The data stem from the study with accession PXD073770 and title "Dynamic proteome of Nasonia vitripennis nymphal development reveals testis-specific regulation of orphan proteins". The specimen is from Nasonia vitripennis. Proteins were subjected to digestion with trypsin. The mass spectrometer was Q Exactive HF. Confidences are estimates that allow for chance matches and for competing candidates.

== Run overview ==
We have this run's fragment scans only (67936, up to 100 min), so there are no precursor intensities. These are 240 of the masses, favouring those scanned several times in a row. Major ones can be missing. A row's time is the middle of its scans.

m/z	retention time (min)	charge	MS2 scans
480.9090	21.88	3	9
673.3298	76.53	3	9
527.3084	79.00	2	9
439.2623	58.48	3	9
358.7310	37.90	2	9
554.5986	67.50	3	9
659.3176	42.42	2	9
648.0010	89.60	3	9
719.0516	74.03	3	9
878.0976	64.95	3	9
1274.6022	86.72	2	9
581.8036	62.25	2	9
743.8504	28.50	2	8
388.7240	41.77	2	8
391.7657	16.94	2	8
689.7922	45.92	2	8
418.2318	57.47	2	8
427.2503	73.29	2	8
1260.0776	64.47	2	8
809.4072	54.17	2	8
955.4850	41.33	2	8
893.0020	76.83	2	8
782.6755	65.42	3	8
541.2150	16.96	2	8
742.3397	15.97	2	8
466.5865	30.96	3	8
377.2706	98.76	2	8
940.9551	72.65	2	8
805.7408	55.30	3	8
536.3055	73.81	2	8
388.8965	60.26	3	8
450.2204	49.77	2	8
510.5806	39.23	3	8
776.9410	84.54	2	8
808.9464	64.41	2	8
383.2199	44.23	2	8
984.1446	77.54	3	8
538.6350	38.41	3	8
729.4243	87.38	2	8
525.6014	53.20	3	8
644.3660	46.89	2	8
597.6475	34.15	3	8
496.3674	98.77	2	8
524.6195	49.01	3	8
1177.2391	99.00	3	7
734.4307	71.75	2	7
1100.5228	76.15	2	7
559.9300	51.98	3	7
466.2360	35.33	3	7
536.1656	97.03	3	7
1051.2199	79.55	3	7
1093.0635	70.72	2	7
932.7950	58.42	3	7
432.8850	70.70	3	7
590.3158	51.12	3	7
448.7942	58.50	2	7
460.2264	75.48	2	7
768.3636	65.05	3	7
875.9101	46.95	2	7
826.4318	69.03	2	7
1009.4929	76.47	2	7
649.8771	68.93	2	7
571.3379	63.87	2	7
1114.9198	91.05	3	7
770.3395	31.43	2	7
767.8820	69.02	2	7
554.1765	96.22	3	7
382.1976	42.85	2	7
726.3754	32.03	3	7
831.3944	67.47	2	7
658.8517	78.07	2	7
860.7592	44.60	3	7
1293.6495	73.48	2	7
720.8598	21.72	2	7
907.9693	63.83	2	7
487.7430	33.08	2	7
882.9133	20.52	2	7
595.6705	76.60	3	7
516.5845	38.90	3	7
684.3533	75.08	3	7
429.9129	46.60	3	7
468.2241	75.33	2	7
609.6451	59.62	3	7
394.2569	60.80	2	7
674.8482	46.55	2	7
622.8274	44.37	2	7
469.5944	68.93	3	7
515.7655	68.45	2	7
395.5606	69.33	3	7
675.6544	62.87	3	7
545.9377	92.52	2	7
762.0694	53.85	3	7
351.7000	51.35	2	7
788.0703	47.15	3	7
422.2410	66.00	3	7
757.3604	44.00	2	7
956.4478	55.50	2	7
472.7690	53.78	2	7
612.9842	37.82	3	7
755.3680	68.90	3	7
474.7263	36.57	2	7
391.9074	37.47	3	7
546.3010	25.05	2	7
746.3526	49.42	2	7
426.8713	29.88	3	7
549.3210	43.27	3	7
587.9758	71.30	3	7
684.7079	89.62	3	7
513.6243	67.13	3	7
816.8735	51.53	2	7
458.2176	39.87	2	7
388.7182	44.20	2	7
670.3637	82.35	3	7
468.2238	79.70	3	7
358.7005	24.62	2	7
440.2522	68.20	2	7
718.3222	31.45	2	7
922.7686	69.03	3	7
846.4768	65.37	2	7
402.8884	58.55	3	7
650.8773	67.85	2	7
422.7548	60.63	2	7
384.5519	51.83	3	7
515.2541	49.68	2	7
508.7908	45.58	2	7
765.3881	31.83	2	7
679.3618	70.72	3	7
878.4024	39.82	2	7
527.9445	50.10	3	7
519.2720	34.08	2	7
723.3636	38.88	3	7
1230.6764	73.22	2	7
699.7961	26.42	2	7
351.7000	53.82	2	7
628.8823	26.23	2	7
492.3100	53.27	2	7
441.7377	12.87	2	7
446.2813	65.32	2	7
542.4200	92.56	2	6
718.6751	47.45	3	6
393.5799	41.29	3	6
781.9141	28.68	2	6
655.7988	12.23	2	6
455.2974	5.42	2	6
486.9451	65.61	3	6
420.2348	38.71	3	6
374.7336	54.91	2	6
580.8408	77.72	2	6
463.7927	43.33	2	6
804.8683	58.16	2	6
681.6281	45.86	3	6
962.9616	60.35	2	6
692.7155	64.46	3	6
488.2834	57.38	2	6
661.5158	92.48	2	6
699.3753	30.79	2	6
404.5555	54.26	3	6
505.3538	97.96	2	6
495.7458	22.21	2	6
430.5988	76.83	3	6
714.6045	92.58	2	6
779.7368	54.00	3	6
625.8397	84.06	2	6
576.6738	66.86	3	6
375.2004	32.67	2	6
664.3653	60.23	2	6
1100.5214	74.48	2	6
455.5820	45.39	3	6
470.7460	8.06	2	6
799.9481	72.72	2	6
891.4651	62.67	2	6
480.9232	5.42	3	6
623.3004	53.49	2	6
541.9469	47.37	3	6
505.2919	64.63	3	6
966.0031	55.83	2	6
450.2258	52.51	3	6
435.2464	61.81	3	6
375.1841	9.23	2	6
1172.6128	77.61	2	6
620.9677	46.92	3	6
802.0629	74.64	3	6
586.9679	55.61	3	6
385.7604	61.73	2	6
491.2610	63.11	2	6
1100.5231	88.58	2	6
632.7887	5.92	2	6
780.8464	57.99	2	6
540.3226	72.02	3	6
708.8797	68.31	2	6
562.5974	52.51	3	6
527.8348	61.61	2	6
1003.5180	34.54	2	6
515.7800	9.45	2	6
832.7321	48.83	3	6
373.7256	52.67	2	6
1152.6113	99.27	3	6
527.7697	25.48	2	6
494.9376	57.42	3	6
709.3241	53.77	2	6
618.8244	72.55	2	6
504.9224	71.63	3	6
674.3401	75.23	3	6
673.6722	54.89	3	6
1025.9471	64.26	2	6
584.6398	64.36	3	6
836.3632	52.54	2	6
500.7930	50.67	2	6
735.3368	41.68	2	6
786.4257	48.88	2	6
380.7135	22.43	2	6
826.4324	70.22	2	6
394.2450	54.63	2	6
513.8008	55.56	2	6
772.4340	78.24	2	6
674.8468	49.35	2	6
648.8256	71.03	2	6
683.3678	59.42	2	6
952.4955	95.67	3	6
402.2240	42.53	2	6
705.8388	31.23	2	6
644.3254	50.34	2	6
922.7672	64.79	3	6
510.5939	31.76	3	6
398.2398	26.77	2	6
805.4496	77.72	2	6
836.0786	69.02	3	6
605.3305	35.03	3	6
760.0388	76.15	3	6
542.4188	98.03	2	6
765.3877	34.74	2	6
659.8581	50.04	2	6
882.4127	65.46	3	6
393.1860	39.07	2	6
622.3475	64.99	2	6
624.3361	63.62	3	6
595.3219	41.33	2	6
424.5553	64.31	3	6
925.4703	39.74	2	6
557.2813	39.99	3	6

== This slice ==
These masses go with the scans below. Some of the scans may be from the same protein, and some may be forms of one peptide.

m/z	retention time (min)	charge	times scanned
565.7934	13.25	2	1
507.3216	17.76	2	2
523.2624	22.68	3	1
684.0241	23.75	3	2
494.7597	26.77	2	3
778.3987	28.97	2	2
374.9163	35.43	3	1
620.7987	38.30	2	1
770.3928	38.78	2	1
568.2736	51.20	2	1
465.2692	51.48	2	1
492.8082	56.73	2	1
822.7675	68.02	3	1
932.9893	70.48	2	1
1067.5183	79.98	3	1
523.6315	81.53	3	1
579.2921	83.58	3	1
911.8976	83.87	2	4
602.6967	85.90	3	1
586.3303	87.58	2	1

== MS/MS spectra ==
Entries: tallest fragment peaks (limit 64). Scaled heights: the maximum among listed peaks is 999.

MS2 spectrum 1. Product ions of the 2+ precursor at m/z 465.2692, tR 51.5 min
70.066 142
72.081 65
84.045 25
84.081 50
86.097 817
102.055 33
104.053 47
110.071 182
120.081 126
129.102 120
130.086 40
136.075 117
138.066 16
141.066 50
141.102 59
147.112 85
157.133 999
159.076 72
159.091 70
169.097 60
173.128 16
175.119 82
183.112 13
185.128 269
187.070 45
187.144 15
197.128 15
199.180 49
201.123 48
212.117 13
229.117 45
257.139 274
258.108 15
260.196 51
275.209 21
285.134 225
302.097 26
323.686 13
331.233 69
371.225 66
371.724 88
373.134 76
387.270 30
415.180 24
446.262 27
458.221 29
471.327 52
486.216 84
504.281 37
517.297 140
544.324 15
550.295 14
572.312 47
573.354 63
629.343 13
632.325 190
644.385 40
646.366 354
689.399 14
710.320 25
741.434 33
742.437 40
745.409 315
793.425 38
Top candidate: AILDADALK, almost certain, 99%
From: Elongation factor Ts, mitochondrial (100114209, A0A7M7H8T5)
Assignments:
y1 147.112
y2 260.196
y3 331.233
y4 446.262
y5 517.297
y6 632.325
y7 745.409
b2 185.128
y1-H2O 129.102
y1-NH3 130.086
a2 157.133
internal-DA-CO 159.076
internal-DA 187.070
internal-LD-CO 201.123
internal-LD 229.117
internal-ADA 258.108
internal-DAD 302.097
internal-DADA 373.134
internal-LDAD 415.180
immonium K-NH3 84.081
immonium L/I 86.097

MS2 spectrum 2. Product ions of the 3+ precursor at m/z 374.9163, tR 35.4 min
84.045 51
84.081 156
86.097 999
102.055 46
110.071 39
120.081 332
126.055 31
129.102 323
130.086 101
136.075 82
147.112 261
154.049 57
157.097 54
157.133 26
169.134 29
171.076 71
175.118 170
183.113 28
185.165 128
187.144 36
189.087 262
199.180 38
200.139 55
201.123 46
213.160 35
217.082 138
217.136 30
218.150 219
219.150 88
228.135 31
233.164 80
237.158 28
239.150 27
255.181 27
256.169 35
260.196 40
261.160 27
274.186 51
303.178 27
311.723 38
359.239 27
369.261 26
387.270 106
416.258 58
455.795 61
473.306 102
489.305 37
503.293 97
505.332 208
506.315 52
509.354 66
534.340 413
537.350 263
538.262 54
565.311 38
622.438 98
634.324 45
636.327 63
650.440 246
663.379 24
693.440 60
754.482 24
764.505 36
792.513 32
Top candidate: IVRPALVGVAK, almost certain, 99%
From: GrpE protein homolog (100115704, A0A7M7G9P7)
Assignments:
y1 147.112
y2 218.150
y5 473.306
y5^2 237.158
y8 754.482
y9^2 455.795
y10^2 505.332
b2 213.160
b3 369.261
b5 537.350
b6 650.440
y1-H2O 129.102
y1-NH3 130.086
y2-H2O 200.139
y2-NH3 201.123
a2 185.165
a5 509.354
a6 622.438
internal-VG 157.097
internal-GVA 228.135
immonium K-NH3 84.081
immonium L/I 86.097

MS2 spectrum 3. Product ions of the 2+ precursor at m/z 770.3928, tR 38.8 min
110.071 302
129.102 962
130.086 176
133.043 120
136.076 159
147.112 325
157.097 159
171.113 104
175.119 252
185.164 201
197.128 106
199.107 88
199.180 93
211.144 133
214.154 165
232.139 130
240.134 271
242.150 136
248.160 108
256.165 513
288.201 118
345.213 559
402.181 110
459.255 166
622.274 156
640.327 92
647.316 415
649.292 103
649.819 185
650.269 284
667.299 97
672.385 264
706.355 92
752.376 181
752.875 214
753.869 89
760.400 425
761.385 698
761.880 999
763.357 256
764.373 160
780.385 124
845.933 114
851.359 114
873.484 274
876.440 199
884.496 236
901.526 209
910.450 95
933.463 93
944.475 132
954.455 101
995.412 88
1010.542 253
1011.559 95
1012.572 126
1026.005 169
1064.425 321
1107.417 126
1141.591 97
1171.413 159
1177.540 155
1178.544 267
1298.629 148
Top candidate: QLC(cam)QHIIGMNPTK, almost certain, 99%
From: Elongation factor Ts, mitochondrial (100114209, A0A7M7H8T5)
Assignments:
y1 147.112
y2 248.160
y3 345.213
y4 459.255
y6 647.316
y7 760.400
y8 873.484
y9 1010.542
y11 1298.629
y11^2 649.819
y12^2 706.355
b2 242.150
b3 402.181
b5 667.299
b6 780.385
y1-H2O 129.102
y1-NH3 130.086
b5-H2O 649.292
b5-NH3 650.269
b6-NH3 763.357
b7-NH3 876.440
b8-NH3 933.463
b10-NH3 1178.544
a2 214.154
prec-H2O^2 761.385
prec-NH3^2 761.880
internal-IG 171.113
internal-PT 199.107
immonium H 110.071
immonium C(cam) 133.043

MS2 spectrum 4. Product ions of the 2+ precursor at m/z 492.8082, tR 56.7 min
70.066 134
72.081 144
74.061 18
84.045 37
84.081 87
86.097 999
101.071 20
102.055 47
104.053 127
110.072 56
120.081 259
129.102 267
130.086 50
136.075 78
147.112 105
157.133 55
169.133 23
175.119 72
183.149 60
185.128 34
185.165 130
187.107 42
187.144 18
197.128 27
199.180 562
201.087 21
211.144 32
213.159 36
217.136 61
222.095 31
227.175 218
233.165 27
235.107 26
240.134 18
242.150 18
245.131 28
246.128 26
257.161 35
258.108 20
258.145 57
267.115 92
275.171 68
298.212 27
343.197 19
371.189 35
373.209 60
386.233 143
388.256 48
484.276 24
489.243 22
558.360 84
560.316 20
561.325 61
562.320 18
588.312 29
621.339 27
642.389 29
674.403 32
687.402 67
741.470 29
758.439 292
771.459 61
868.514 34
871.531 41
Top candidate: LLAEGLLQK, almost certain, 99%
From: AAA+ ATPase domain-containing protein (A0A7M7G2X6)
Assignments:
y1 147.112
y2 275.171
y3 388.256
y5 558.360
y6 687.402
y7 758.439
y8 871.531
b2 227.175
b3 298.212
b5 484.276
y1-H2O 129.102
y1-NH3 130.086
y2-H2O 257.161
y2-NH3 258.145
a2 199.180
internal-LA-CO 157.133
internal-LA 185.128
internal-AE 201.087
internal-LQ 242.150
internal-AEG 258.108
internal-LAEG 371.189
immonium E-H2O 84.045
immonium K-NH3 84.081
immonium L/I 86.097
immonium Q 101.071
immonium E 102.055

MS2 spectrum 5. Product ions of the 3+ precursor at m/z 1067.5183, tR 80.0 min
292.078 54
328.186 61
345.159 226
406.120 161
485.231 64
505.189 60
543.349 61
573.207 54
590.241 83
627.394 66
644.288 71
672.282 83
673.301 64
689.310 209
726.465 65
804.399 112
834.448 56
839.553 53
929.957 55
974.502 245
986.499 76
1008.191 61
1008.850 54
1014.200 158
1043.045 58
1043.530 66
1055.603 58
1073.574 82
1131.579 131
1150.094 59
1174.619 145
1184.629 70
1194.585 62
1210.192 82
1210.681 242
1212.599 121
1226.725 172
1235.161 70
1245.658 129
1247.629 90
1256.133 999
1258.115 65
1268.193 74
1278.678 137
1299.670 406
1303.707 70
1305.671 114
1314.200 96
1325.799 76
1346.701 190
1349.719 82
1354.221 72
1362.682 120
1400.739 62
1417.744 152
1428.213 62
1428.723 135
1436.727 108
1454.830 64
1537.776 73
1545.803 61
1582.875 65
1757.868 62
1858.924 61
Top candidate: ALC(cam)MNVPDDVILTGYTHPAPAEAGPITYGR isolated at M+1, highly likely, 90%
From: Elongation factor Ts, mitochondrial (100114209, A0A7M7H8T5)
Assignments:
y8 834.448
y11 1131.579
y13 1299.670
y14 1436.727
y15 1537.776
y17 1757.868
y18 1858.924
y18^2 929.957
y19^2 986.499
y20^2 1043.045
y22^2 1150.094
y24^2 1256.133
y25^2 1305.671
y26^2 1362.682
y27^2 1428.213
b3 345.159
b5 590.241
b6 689.310
y24-NH3^2 1247.629
b6-NH3 672.282
internal-C(cam)M 292.078
internal-DVI 328.186
internal-C(cam)MN 406.120
internal-C(cam)MNV 505.189
y27^2 isotope 1428.723

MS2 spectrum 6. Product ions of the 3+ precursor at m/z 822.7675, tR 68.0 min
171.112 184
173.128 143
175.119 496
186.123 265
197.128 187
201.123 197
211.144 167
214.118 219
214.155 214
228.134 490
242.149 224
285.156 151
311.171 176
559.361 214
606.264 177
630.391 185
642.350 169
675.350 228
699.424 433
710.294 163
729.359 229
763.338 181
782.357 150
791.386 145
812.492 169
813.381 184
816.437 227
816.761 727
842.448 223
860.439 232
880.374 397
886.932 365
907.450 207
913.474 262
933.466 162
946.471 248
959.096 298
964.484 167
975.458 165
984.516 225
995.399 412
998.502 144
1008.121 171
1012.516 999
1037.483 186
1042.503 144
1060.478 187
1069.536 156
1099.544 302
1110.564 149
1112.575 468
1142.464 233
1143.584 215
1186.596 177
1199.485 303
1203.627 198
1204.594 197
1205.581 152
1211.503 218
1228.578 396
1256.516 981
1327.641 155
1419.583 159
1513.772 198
Top candidate: QLSLPLHC(cam)IRPIPQNTMFGSR isolated at M+1, more likely than not, 70%; other, less likely, 30%
From: Pyridoxal-dependent decarboxylase domain-containing protein 1 (A0A7M7LNL0), if the peptide is right
Assignments:
y1 175.119
y9 1037.483
y15^2 907.450
y17^2 1012.516
y19^2 1112.575
b2 242.149
b3-H2O 311.171
a2 214.155
prec-H2O^3 816.437
prec-NH3^3 816.761

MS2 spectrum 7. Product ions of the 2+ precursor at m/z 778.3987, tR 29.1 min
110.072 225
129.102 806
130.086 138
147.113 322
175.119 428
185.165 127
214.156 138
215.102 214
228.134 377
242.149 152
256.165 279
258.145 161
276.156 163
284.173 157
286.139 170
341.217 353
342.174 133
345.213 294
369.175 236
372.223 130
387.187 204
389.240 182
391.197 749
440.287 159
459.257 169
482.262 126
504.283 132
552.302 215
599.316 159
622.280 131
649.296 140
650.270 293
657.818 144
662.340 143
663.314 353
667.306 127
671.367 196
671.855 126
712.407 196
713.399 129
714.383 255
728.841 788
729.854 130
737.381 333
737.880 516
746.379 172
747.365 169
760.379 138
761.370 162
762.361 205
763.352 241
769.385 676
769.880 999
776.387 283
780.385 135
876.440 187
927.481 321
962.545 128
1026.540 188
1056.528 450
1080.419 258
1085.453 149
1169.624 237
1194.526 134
Relative to scan 3, the neutral mass is about 16.01 Da heavier. The peaks in common include scan 3's b2, b5, b6, y1, y3 and y4. Moved by the same mass, divided by the ion's charge: scan 3's y6 to 663.314, y9 to 1026.540, y11^2 to 657.818.
Top candidate: QLC(cam)QHIIGM(ox)NPTK, highly likely, 90%
From: Elongation factor Ts, mitochondrial (100114209, A0A7M7H8T5)
Assignments:
y1 147.113
y3 345.213
y4 459.257
y6 663.314
y7 776.387
y9 1026.540
y11^2 657.818
b2 242.149
b5 667.306
b6 780.385
y1-H2O 129.102
y1-NH3 130.086
y6-CH4SO 599.316
y9-CH4SO 962.545
b5-H2O 649.296
b5-NH3 650.270
b6-H2O 762.361
b6-NH3 763.352
b7-NH3 876.440
b10-NH3 1194.526
a2 214.156
prec-H2O^2 769.385
prec-NH3^2 769.880
immonium H 110.072

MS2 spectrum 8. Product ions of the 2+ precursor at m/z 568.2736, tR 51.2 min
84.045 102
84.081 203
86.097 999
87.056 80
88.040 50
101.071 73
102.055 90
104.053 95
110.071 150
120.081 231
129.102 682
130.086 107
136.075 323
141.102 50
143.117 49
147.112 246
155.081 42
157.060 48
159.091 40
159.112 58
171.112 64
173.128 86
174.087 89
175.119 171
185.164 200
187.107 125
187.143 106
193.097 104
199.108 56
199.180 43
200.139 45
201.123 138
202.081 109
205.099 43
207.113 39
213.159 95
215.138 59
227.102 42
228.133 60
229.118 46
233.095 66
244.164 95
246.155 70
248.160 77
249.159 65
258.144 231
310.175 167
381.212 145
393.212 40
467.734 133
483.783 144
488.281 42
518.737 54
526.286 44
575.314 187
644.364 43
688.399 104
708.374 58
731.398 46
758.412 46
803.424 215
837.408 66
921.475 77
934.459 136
Top candidate: NSMDISALER, almost certain, 99%
From: Pyridoxal-dependent decarboxylase domain-containing protein 1 (A0A7M7LNL0)
Assignments:
y1 175.119
y4 488.281
y5 575.314
y6 688.399
y7 803.424
y8 934.459
y8^2 467.734
b2 202.081
y7-H2O^2 393.212
a1 87.056
a2 174.087
immonium E-H2O 84.045
immonium L/I 86.097
immonium D 88.040
immonium E 102.055
immonium M 104.053

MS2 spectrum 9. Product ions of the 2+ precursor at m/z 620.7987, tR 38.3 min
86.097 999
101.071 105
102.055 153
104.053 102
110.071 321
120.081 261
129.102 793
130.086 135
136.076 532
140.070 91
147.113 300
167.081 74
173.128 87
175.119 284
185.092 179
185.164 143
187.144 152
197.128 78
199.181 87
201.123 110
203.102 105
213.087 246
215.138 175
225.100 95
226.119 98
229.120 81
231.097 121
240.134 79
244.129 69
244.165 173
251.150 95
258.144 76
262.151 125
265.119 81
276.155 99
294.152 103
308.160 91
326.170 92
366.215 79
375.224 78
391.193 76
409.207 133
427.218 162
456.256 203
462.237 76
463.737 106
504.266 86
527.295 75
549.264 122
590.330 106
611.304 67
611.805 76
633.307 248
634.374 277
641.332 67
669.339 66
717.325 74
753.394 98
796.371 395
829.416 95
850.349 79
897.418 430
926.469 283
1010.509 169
Top candidate: ETLTYEEVEK, almost certain, 99%
From: AAA+ ATPase domain-containing protein (A0A7M7G2X6)
Assignments:
y1 147.113
y2 276.155
y3 375.224
y4 504.266
y5 633.307
y6 796.371
y7 897.418
y8 1010.509
b2 231.097
y1-H2O 129.102
y1-NH3 130.086
y2-H2O 258.144
b2-H2O 213.087
b3-H2O 326.170
b4-H2O 427.218
a1 102.055
a2 203.102
internal-TL-CO 187.144
internal-TL-H2O 197.128
internal-EV-CO 201.123
internal-TL 215.138
internal-EV 229.120
internal-TY 265.119
immonium L/I 86.097
immonium Y 136.076

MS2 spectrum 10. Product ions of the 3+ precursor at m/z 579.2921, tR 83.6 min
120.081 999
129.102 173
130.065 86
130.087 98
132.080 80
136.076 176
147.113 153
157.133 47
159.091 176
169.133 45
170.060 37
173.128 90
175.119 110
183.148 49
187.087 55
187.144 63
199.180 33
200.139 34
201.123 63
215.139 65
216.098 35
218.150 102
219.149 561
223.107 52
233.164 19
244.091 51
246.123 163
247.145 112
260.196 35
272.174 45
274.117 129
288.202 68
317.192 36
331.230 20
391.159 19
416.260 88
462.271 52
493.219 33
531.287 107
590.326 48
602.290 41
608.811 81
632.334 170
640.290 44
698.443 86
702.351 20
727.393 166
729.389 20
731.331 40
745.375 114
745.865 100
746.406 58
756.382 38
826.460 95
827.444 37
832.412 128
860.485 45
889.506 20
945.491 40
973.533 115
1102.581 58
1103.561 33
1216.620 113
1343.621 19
Top candidate: FVSWNEFVHQMLAK, almost certain, 99%
From: AAA+ ATPase domain-containing protein (A0A7M7G2X6)
Assignments:
y1 147.113
y2 218.150
y3 331.230
y4 462.271
y5 590.326
y6 727.393
y7 826.460
y8 973.533
y9 1102.581
y10 1216.620
y10^2 608.811
y12^2 745.375
b2 247.145
y1-H2O 129.102
y1-NH3 130.087
y2-H2O 200.139
y2-NH3 201.123
a2 219.149
internal-NE-CO 216.098
internal-NE 244.091
internal-SW-CO 246.123
internal-SW 274.117
internal-NEF 391.159
immonium F 120.081
immonium W 159.091

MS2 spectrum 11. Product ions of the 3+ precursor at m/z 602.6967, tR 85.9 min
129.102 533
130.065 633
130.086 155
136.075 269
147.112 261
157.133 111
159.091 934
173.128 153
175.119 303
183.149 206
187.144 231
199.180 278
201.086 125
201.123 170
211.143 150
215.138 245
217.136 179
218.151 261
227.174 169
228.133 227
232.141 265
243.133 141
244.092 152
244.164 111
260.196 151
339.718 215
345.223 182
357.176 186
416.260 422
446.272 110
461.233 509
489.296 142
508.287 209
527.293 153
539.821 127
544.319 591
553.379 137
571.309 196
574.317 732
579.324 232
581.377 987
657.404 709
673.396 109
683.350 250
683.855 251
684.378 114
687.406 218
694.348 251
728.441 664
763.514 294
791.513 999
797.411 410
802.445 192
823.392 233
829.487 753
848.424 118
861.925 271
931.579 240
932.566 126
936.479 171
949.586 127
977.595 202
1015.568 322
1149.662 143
Top candidate: RLPTLPLWTALQALGR, almost certain, 99%
From: Pyridoxal-dependent decarboxylase domain-containing protein 1 (A0A7M7LNL0)
Assignments:
y1 175.119
y2 232.141
y3 345.223
y4 416.260
y5 544.319
y6 657.404
y7 728.441
y8 829.487
y9 1015.568
y9^2 508.287
b5 581.377
b6^2 339.718
b7 791.513
b8 977.595
b8^2 489.296
b9^2 539.821
y5-NH3 527.293
b12-NH3^2 687.406
a5 553.379
a7 763.514
internal-LP-CO 183.149
internal-TL-CO 187.144
internal-LP 211.143
internal-TL 215.138
immonium W 159.091
Likely also present: ILEIAEVTLEDAGLYR/3 at m/z 602.33, with b2 227.174, y5 579.324, y6 694.348, y7 823.392, y8 936.479

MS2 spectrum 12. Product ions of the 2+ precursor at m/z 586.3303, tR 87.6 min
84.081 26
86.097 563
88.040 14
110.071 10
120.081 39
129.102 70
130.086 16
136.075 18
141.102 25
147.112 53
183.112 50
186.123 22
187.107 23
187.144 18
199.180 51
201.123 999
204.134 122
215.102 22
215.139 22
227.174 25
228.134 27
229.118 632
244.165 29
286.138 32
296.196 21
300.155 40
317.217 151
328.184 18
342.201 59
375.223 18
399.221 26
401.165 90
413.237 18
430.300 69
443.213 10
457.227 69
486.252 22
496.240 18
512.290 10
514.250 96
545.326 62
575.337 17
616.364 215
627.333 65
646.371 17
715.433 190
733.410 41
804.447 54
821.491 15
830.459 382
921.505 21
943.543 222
Top candidate: DLLDVADILGK, almost certain, 99%
From: GrpE protein homolog (100115704, A0A7M7G9P7)
Assignments:
y1 147.112
y2 204.134
y3 317.217
y4 430.300
y5 545.326
y6 616.364
y7 715.433
y8 830.459
y9 943.543
b2 229.118
b3 342.201
b4 457.227
b6 627.333
y1-H2O 129.102
y1-NH3 130.086
y2-H2O 186.123
y2-NH3 187.107
a1 88.040
a2 201.123
internal-LL-CO 199.180
internal-DV 215.102
internal-LL 227.174
internal-DVA 286.138
internal-ADI 300.155
internal-LDV 328.184
internal-LDVA 399.221
internal-DVAD 401.165
internal-ADIL 413.237
immonium K-NH3 84.081
immonium L/I 86.097

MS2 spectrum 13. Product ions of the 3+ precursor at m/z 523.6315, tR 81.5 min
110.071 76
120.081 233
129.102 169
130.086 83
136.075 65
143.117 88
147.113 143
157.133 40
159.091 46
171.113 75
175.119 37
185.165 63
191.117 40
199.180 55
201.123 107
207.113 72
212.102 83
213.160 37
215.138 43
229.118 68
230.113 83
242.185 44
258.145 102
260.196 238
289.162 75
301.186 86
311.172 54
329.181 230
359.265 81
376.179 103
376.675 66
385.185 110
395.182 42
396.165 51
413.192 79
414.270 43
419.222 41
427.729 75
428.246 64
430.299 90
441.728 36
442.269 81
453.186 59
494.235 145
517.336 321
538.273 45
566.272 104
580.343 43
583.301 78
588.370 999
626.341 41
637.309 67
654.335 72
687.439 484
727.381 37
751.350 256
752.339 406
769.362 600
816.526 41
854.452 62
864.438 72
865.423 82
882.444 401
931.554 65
Top candidate: QFHGLADIVASAVLK, almost certain, 99%
From: Elongation factor Ts, mitochondrial (100114209, A0A7M7H8T5)
Assignments:
y1 147.113
y2 260.196
y3 359.265
y4 430.299
y5 517.336
y6 588.370
y7 687.439
b3 413.192
b5 583.301
b6 654.335
b7 769.362
b7^2 385.185
b8 882.444
b8^2 441.728
y1-H2O 129.102
y1-NH3 130.086
y2-H2O 242.185
b3-H2O 395.182
b3-NH3 396.165
b4-NH3 453.186
b5-NH3 566.272
b6-NH3 637.309
b7-H2O 751.350
b7-NH3 752.339
b7-H2O^2 376.179
b7-NH3^2 376.675
b8-H2O 864.438
b8-NH3 865.423
a6 626.341
a8 854.452
internal-GL-CO 143.117
internal-GL 171.113
internal-IV-CO 185.165
internal-DI-CO 201.123
internal-ASA-H2O 212.102
internal-IV 213.160
internal-DI 229.118
internal-ASA 230.113
internal-VAS 258.145
internal-VASA 329.181
immonium H 110.071
immonium F 120.081

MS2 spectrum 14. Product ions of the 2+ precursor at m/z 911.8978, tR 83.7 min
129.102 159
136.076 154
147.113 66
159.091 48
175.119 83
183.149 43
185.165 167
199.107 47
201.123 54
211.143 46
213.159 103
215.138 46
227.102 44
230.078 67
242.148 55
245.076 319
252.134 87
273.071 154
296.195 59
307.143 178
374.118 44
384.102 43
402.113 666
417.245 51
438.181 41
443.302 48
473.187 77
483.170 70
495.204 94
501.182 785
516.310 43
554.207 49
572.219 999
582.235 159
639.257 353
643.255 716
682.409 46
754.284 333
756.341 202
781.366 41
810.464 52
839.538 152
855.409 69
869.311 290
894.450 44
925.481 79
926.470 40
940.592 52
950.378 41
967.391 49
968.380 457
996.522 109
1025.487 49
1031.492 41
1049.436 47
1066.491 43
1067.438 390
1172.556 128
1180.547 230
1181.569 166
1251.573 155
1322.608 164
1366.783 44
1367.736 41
Top candidate: unassigned

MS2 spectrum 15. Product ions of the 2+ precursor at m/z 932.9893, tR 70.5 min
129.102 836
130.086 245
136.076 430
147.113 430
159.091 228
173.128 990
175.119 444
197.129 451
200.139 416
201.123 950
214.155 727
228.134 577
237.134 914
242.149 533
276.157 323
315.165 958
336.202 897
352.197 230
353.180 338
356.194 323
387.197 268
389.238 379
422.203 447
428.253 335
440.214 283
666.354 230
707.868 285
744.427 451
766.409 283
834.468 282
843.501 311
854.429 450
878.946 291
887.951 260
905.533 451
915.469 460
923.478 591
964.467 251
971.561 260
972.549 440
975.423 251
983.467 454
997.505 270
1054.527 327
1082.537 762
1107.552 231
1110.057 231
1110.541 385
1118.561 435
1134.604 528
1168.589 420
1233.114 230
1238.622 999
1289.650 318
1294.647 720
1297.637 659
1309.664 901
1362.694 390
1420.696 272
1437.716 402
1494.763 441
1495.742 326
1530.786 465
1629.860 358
Top candidate: SLNLQAGVVESTENIYK, almost certain, 99%
From: Pyridoxal-dependent decarboxylase domain-containing protein 1 (A0A7M7LNL0)
Assignments:
y1 147.113
y7 854.429
y8 983.467
y9 1082.537
y11 1238.622
y12 1309.664
y13 1437.716
b2 201.123
b3 315.165
b4 428.253
y1-H2O 129.102
y1-NH3 130.086
y13-NH3 1420.696
b8-NH3 766.409
a2 173.128
internal-AGV 228.134
internal-NLQ 356.194
immonium Y 136.076

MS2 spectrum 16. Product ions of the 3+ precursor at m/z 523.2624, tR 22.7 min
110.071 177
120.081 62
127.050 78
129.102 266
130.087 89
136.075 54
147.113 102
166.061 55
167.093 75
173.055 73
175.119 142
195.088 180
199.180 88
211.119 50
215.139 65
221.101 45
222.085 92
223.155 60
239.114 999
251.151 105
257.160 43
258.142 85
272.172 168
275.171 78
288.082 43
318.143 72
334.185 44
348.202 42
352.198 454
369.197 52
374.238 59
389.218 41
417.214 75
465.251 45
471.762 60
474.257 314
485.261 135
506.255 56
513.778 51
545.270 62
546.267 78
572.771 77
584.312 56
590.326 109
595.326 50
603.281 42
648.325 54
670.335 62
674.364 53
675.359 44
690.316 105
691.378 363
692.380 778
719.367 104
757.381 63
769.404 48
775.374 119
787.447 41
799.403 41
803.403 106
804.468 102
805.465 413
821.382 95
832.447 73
Top candidate: GDDTPLHLAAAHGHR, highly likely, 90%
From: Protein kinase domain-containing protein (100116422, A0A7M7G9Q6)
Assignments:
y1 175.119
y3 369.197
y4 506.255
y6 648.325
y7 719.367
y8 832.447
y9^2 485.261
y11^2 590.326
b2 173.055
b3 288.082
immonium H 110.071

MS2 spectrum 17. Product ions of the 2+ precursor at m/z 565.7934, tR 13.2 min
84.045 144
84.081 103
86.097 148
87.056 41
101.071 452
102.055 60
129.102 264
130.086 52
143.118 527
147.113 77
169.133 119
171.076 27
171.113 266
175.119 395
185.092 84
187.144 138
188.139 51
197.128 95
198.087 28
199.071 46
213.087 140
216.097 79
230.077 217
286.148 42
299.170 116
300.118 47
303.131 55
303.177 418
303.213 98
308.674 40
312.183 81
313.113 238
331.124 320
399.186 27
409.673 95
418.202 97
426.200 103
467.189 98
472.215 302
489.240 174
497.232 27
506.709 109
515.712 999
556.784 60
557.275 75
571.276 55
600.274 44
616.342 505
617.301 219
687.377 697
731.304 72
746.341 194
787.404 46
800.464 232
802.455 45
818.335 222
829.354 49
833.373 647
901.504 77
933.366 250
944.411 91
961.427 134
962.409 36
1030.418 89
Top candidate: DNTIAPSEKR, almost certain, 99%
From: AAA+ ATPase domain-containing protein (A0A7M7G2X6)
Assignments:
y1 175.119
y2 303.213
y5 616.342
y5^2 308.674
y6 687.377
y7 800.464
y8 901.504
b2 230.077
b3 331.124
b3-H2O 313.113
b4-H2O 426.200
b5-H2O 497.232
a3 303.131
prec-H2O^2 556.784
prec-NH3^2 557.275
immonium E-H2O 84.045
immonium K-NH3 84.081
immonium L/I 86.097
immonium N 87.056
immonium E 102.055
Likely also present: GLQSEQADQR/2 at m/z 566.27, with b2 171.113, b3 299.170, y2 303.177, y3 418.202, y4 489.240, y5 617.301, y6 746.341, y7 833.373, y8 961.427

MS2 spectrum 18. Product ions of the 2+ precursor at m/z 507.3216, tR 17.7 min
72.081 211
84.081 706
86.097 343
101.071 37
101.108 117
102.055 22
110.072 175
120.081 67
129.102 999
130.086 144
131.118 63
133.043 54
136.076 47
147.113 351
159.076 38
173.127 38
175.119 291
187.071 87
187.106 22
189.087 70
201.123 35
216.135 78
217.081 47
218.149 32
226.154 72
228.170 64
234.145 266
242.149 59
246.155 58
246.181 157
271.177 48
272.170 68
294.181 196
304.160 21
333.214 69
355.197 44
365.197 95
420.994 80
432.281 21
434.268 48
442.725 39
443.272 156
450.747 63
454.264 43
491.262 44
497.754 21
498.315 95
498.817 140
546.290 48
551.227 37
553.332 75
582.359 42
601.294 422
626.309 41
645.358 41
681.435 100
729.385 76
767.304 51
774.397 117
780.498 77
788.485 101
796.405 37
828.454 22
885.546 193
Top candidate: KPGTVVVVSK, almost certain, 99%
From: GrpE protein homolog (100115704, A0A7M7G9P7)
Assignments:
y1 147.113
y2 234.145
y3 333.214
y4 432.281
y8 788.485
y9 885.546
y9^2 443.272
b2 226.154
b5^2 242.149
b6 582.359
b7 681.435
b8 780.498
b9^2 434.268
y1-H2O 129.102
y1-NH3 130.086
y2-H2O 216.135
a1 101.108
prec-H2O^2 498.315
internal-PGTV 355.197
internal-PGTVV 454.264
internal-PGTVVV 553.332
immonium V 72.081
immonium K-NH3 84.081

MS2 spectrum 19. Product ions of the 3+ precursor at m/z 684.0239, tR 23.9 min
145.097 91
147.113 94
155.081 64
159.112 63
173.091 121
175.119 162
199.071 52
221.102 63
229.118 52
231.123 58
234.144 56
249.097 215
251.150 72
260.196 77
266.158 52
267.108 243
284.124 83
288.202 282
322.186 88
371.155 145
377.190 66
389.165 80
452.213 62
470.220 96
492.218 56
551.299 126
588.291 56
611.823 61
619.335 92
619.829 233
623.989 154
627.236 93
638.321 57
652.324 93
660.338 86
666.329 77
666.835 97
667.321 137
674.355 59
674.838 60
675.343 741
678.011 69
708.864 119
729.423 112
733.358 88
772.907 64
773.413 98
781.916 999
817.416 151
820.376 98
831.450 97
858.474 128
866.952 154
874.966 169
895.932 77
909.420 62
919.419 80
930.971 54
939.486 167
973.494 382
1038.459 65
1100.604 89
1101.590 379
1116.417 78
Top candidate: ATESVPKDEISERNPHLK, highly likely, 90%
From: GrpE protein homolog (100115704, A0A7M7G9P7)
Assignments:
y1 147.113
y2 260.196
y10^2 611.823
y13^2 781.916
y14^2 831.450
y15^2 874.966
y16^2 939.486
b2 173.091
b4 389.165
b16^2 895.932
y11-H2O^2 660.338
y13-H2O^2 772.907
y16-NH3^2 930.971
b2-H2O 155.081
b3-H2O 284.124
b4-H2O 371.155
b5-H2O 470.220
a2 145.097
prec-H2O^3 678.011
y13-H2O^2 isotope 773.413

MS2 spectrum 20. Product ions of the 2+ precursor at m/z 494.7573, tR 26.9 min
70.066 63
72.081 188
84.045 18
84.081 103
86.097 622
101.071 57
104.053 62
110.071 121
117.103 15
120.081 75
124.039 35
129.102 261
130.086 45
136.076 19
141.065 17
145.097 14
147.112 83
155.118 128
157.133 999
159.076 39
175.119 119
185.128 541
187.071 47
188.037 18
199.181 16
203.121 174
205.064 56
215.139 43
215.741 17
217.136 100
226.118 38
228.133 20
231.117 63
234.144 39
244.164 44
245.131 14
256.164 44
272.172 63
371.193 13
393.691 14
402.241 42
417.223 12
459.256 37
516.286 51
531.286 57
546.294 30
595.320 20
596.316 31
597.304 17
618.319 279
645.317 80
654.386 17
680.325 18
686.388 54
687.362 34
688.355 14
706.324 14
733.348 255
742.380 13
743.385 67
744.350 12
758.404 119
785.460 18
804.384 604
Top candidate: ALADSENLR, almost certain, 99%
From: GrpE protein homolog (100115704, A0A7M7G9P7)
Assignments:
y1 175.119
y3 402.241
y4 531.286
y5 618.319
y6 733.348
y7 804.384
b2 185.128
b3 256.164
b4 371.193
y7-H2O^2 393.691
a2 157.133
internal-AD-CO 159.076
internal-AD 187.071
internal-NL 228.133
immonium E-H2O 84.045
immonium L/I 86.097

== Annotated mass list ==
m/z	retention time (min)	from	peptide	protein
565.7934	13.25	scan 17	DNTIAPSEKR	AAA+ ATPase domain-containing protein (A0A7M7G2X6)
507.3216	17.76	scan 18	KPGTVVVVSK	GrpE protein homolog (A0A7M7G9P7)
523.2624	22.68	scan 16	GDDTPLHLAAAHGHR	Protein kinase domain-containing protein (A0A7M7G9Q6)
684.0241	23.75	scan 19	ATESVPKDEISERNPHLK	GrpE protein homolog (A0A7M7G9P7)
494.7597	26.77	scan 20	ALADSENLR	GrpE protein homolog (A0A7M7G9P7)
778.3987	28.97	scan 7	QLC(cam)QHIIGM(ox)NPTK	Elongation factor Ts, mitochondrial (A0A7M7H8T5)
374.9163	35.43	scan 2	IVRPALVGVAK	GrpE protein homolog (A0A7M7G9P7)
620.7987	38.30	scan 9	ETLTYEEVEK	AAA+ ATPase domain-containing protein (A0A7M7G2X6)
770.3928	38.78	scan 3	QLC(cam)QHIIGMNPTK	Elongation factor Ts, mitochondrial (A0A7M7H8T5)
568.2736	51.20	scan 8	NSMDISALER	Pyridoxal-dependent decarboxylase domain-containing protein 1 (A0A7M7LNL0)
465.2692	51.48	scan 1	AILDADALK	Elongation factor Ts, mitochondrial (A0A7M7H8T5)
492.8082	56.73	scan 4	LLAEGLLQK	AAA+ ATPase domain-containing protein (A0A7M7G2X6)
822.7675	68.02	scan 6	QLSLPLHC(cam)IRPIPQNTMFGSR isolated at M+1 (uncertain)	Pyridoxal-dependent decarboxylase domain-containing protein 1 (A0A7M7LNL0), if the peptide is right
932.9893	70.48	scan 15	SLNLQAGVVESTENIYK	Pyridoxal-dependent decarboxylase domain-containing protein 1 (A0A7M7LNL0)
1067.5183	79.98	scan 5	ALC(cam)MNVPDDVILTGYTHPAPAEAGPITYGR isolated at M+1	Elongation factor Ts, mitochondrial (A0A7M7H8T5)
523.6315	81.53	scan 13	QFHGLADIVASAVLK	Elongation factor Ts, mitochondrial (A0A7M7H8T5)
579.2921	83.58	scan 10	FVSWNEFVHQMLAK	AAA+ ATPase domain-containing protein (A0A7M7G2X6)
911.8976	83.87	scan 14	unknown	-
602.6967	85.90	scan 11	RLPTLPLWTALQALGR	Pyridoxal-dependent decarboxylase domain-containing protein 1 (A0A7M7LNL0)
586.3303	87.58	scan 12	DLLDVADILGK	GrpE protein homolog (A0A7M7G9P7)

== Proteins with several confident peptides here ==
- Scans 1, 3, 5, 7 and 13: 4 peptides of Elongation factor Ts, mitochondrial (100114209, A0A7M7H8T5). These scans cover residues 108-122, 136-144, 174-203 and 222-234 of its 302 residues.
- Scans 2, 12, 18, 19 and 20: 5 peptides of GrpE protein homolog (100115704, A0A7M7G9P7). These scans cover residues 96-104, 125-153, 202-211 and 220-230 of its 231 residues.
- Scans 4, 9, 10 and 17: 4 peptides of AAA+ ATPase domain-containing protein (A0A7M7G2X6). These scans cover residues 168-181, 566-575 and 731-749 of its 789 residues.
- Scans 8, 11 and 15: 3 peptides of Pyridoxal-dependent decarboxylase domain-containing protein 1 (A0A7M7LNL0). These scans cover residues 252-261, 383-398 and 719-735 of its 817 residues. Scan 6 may belong here too.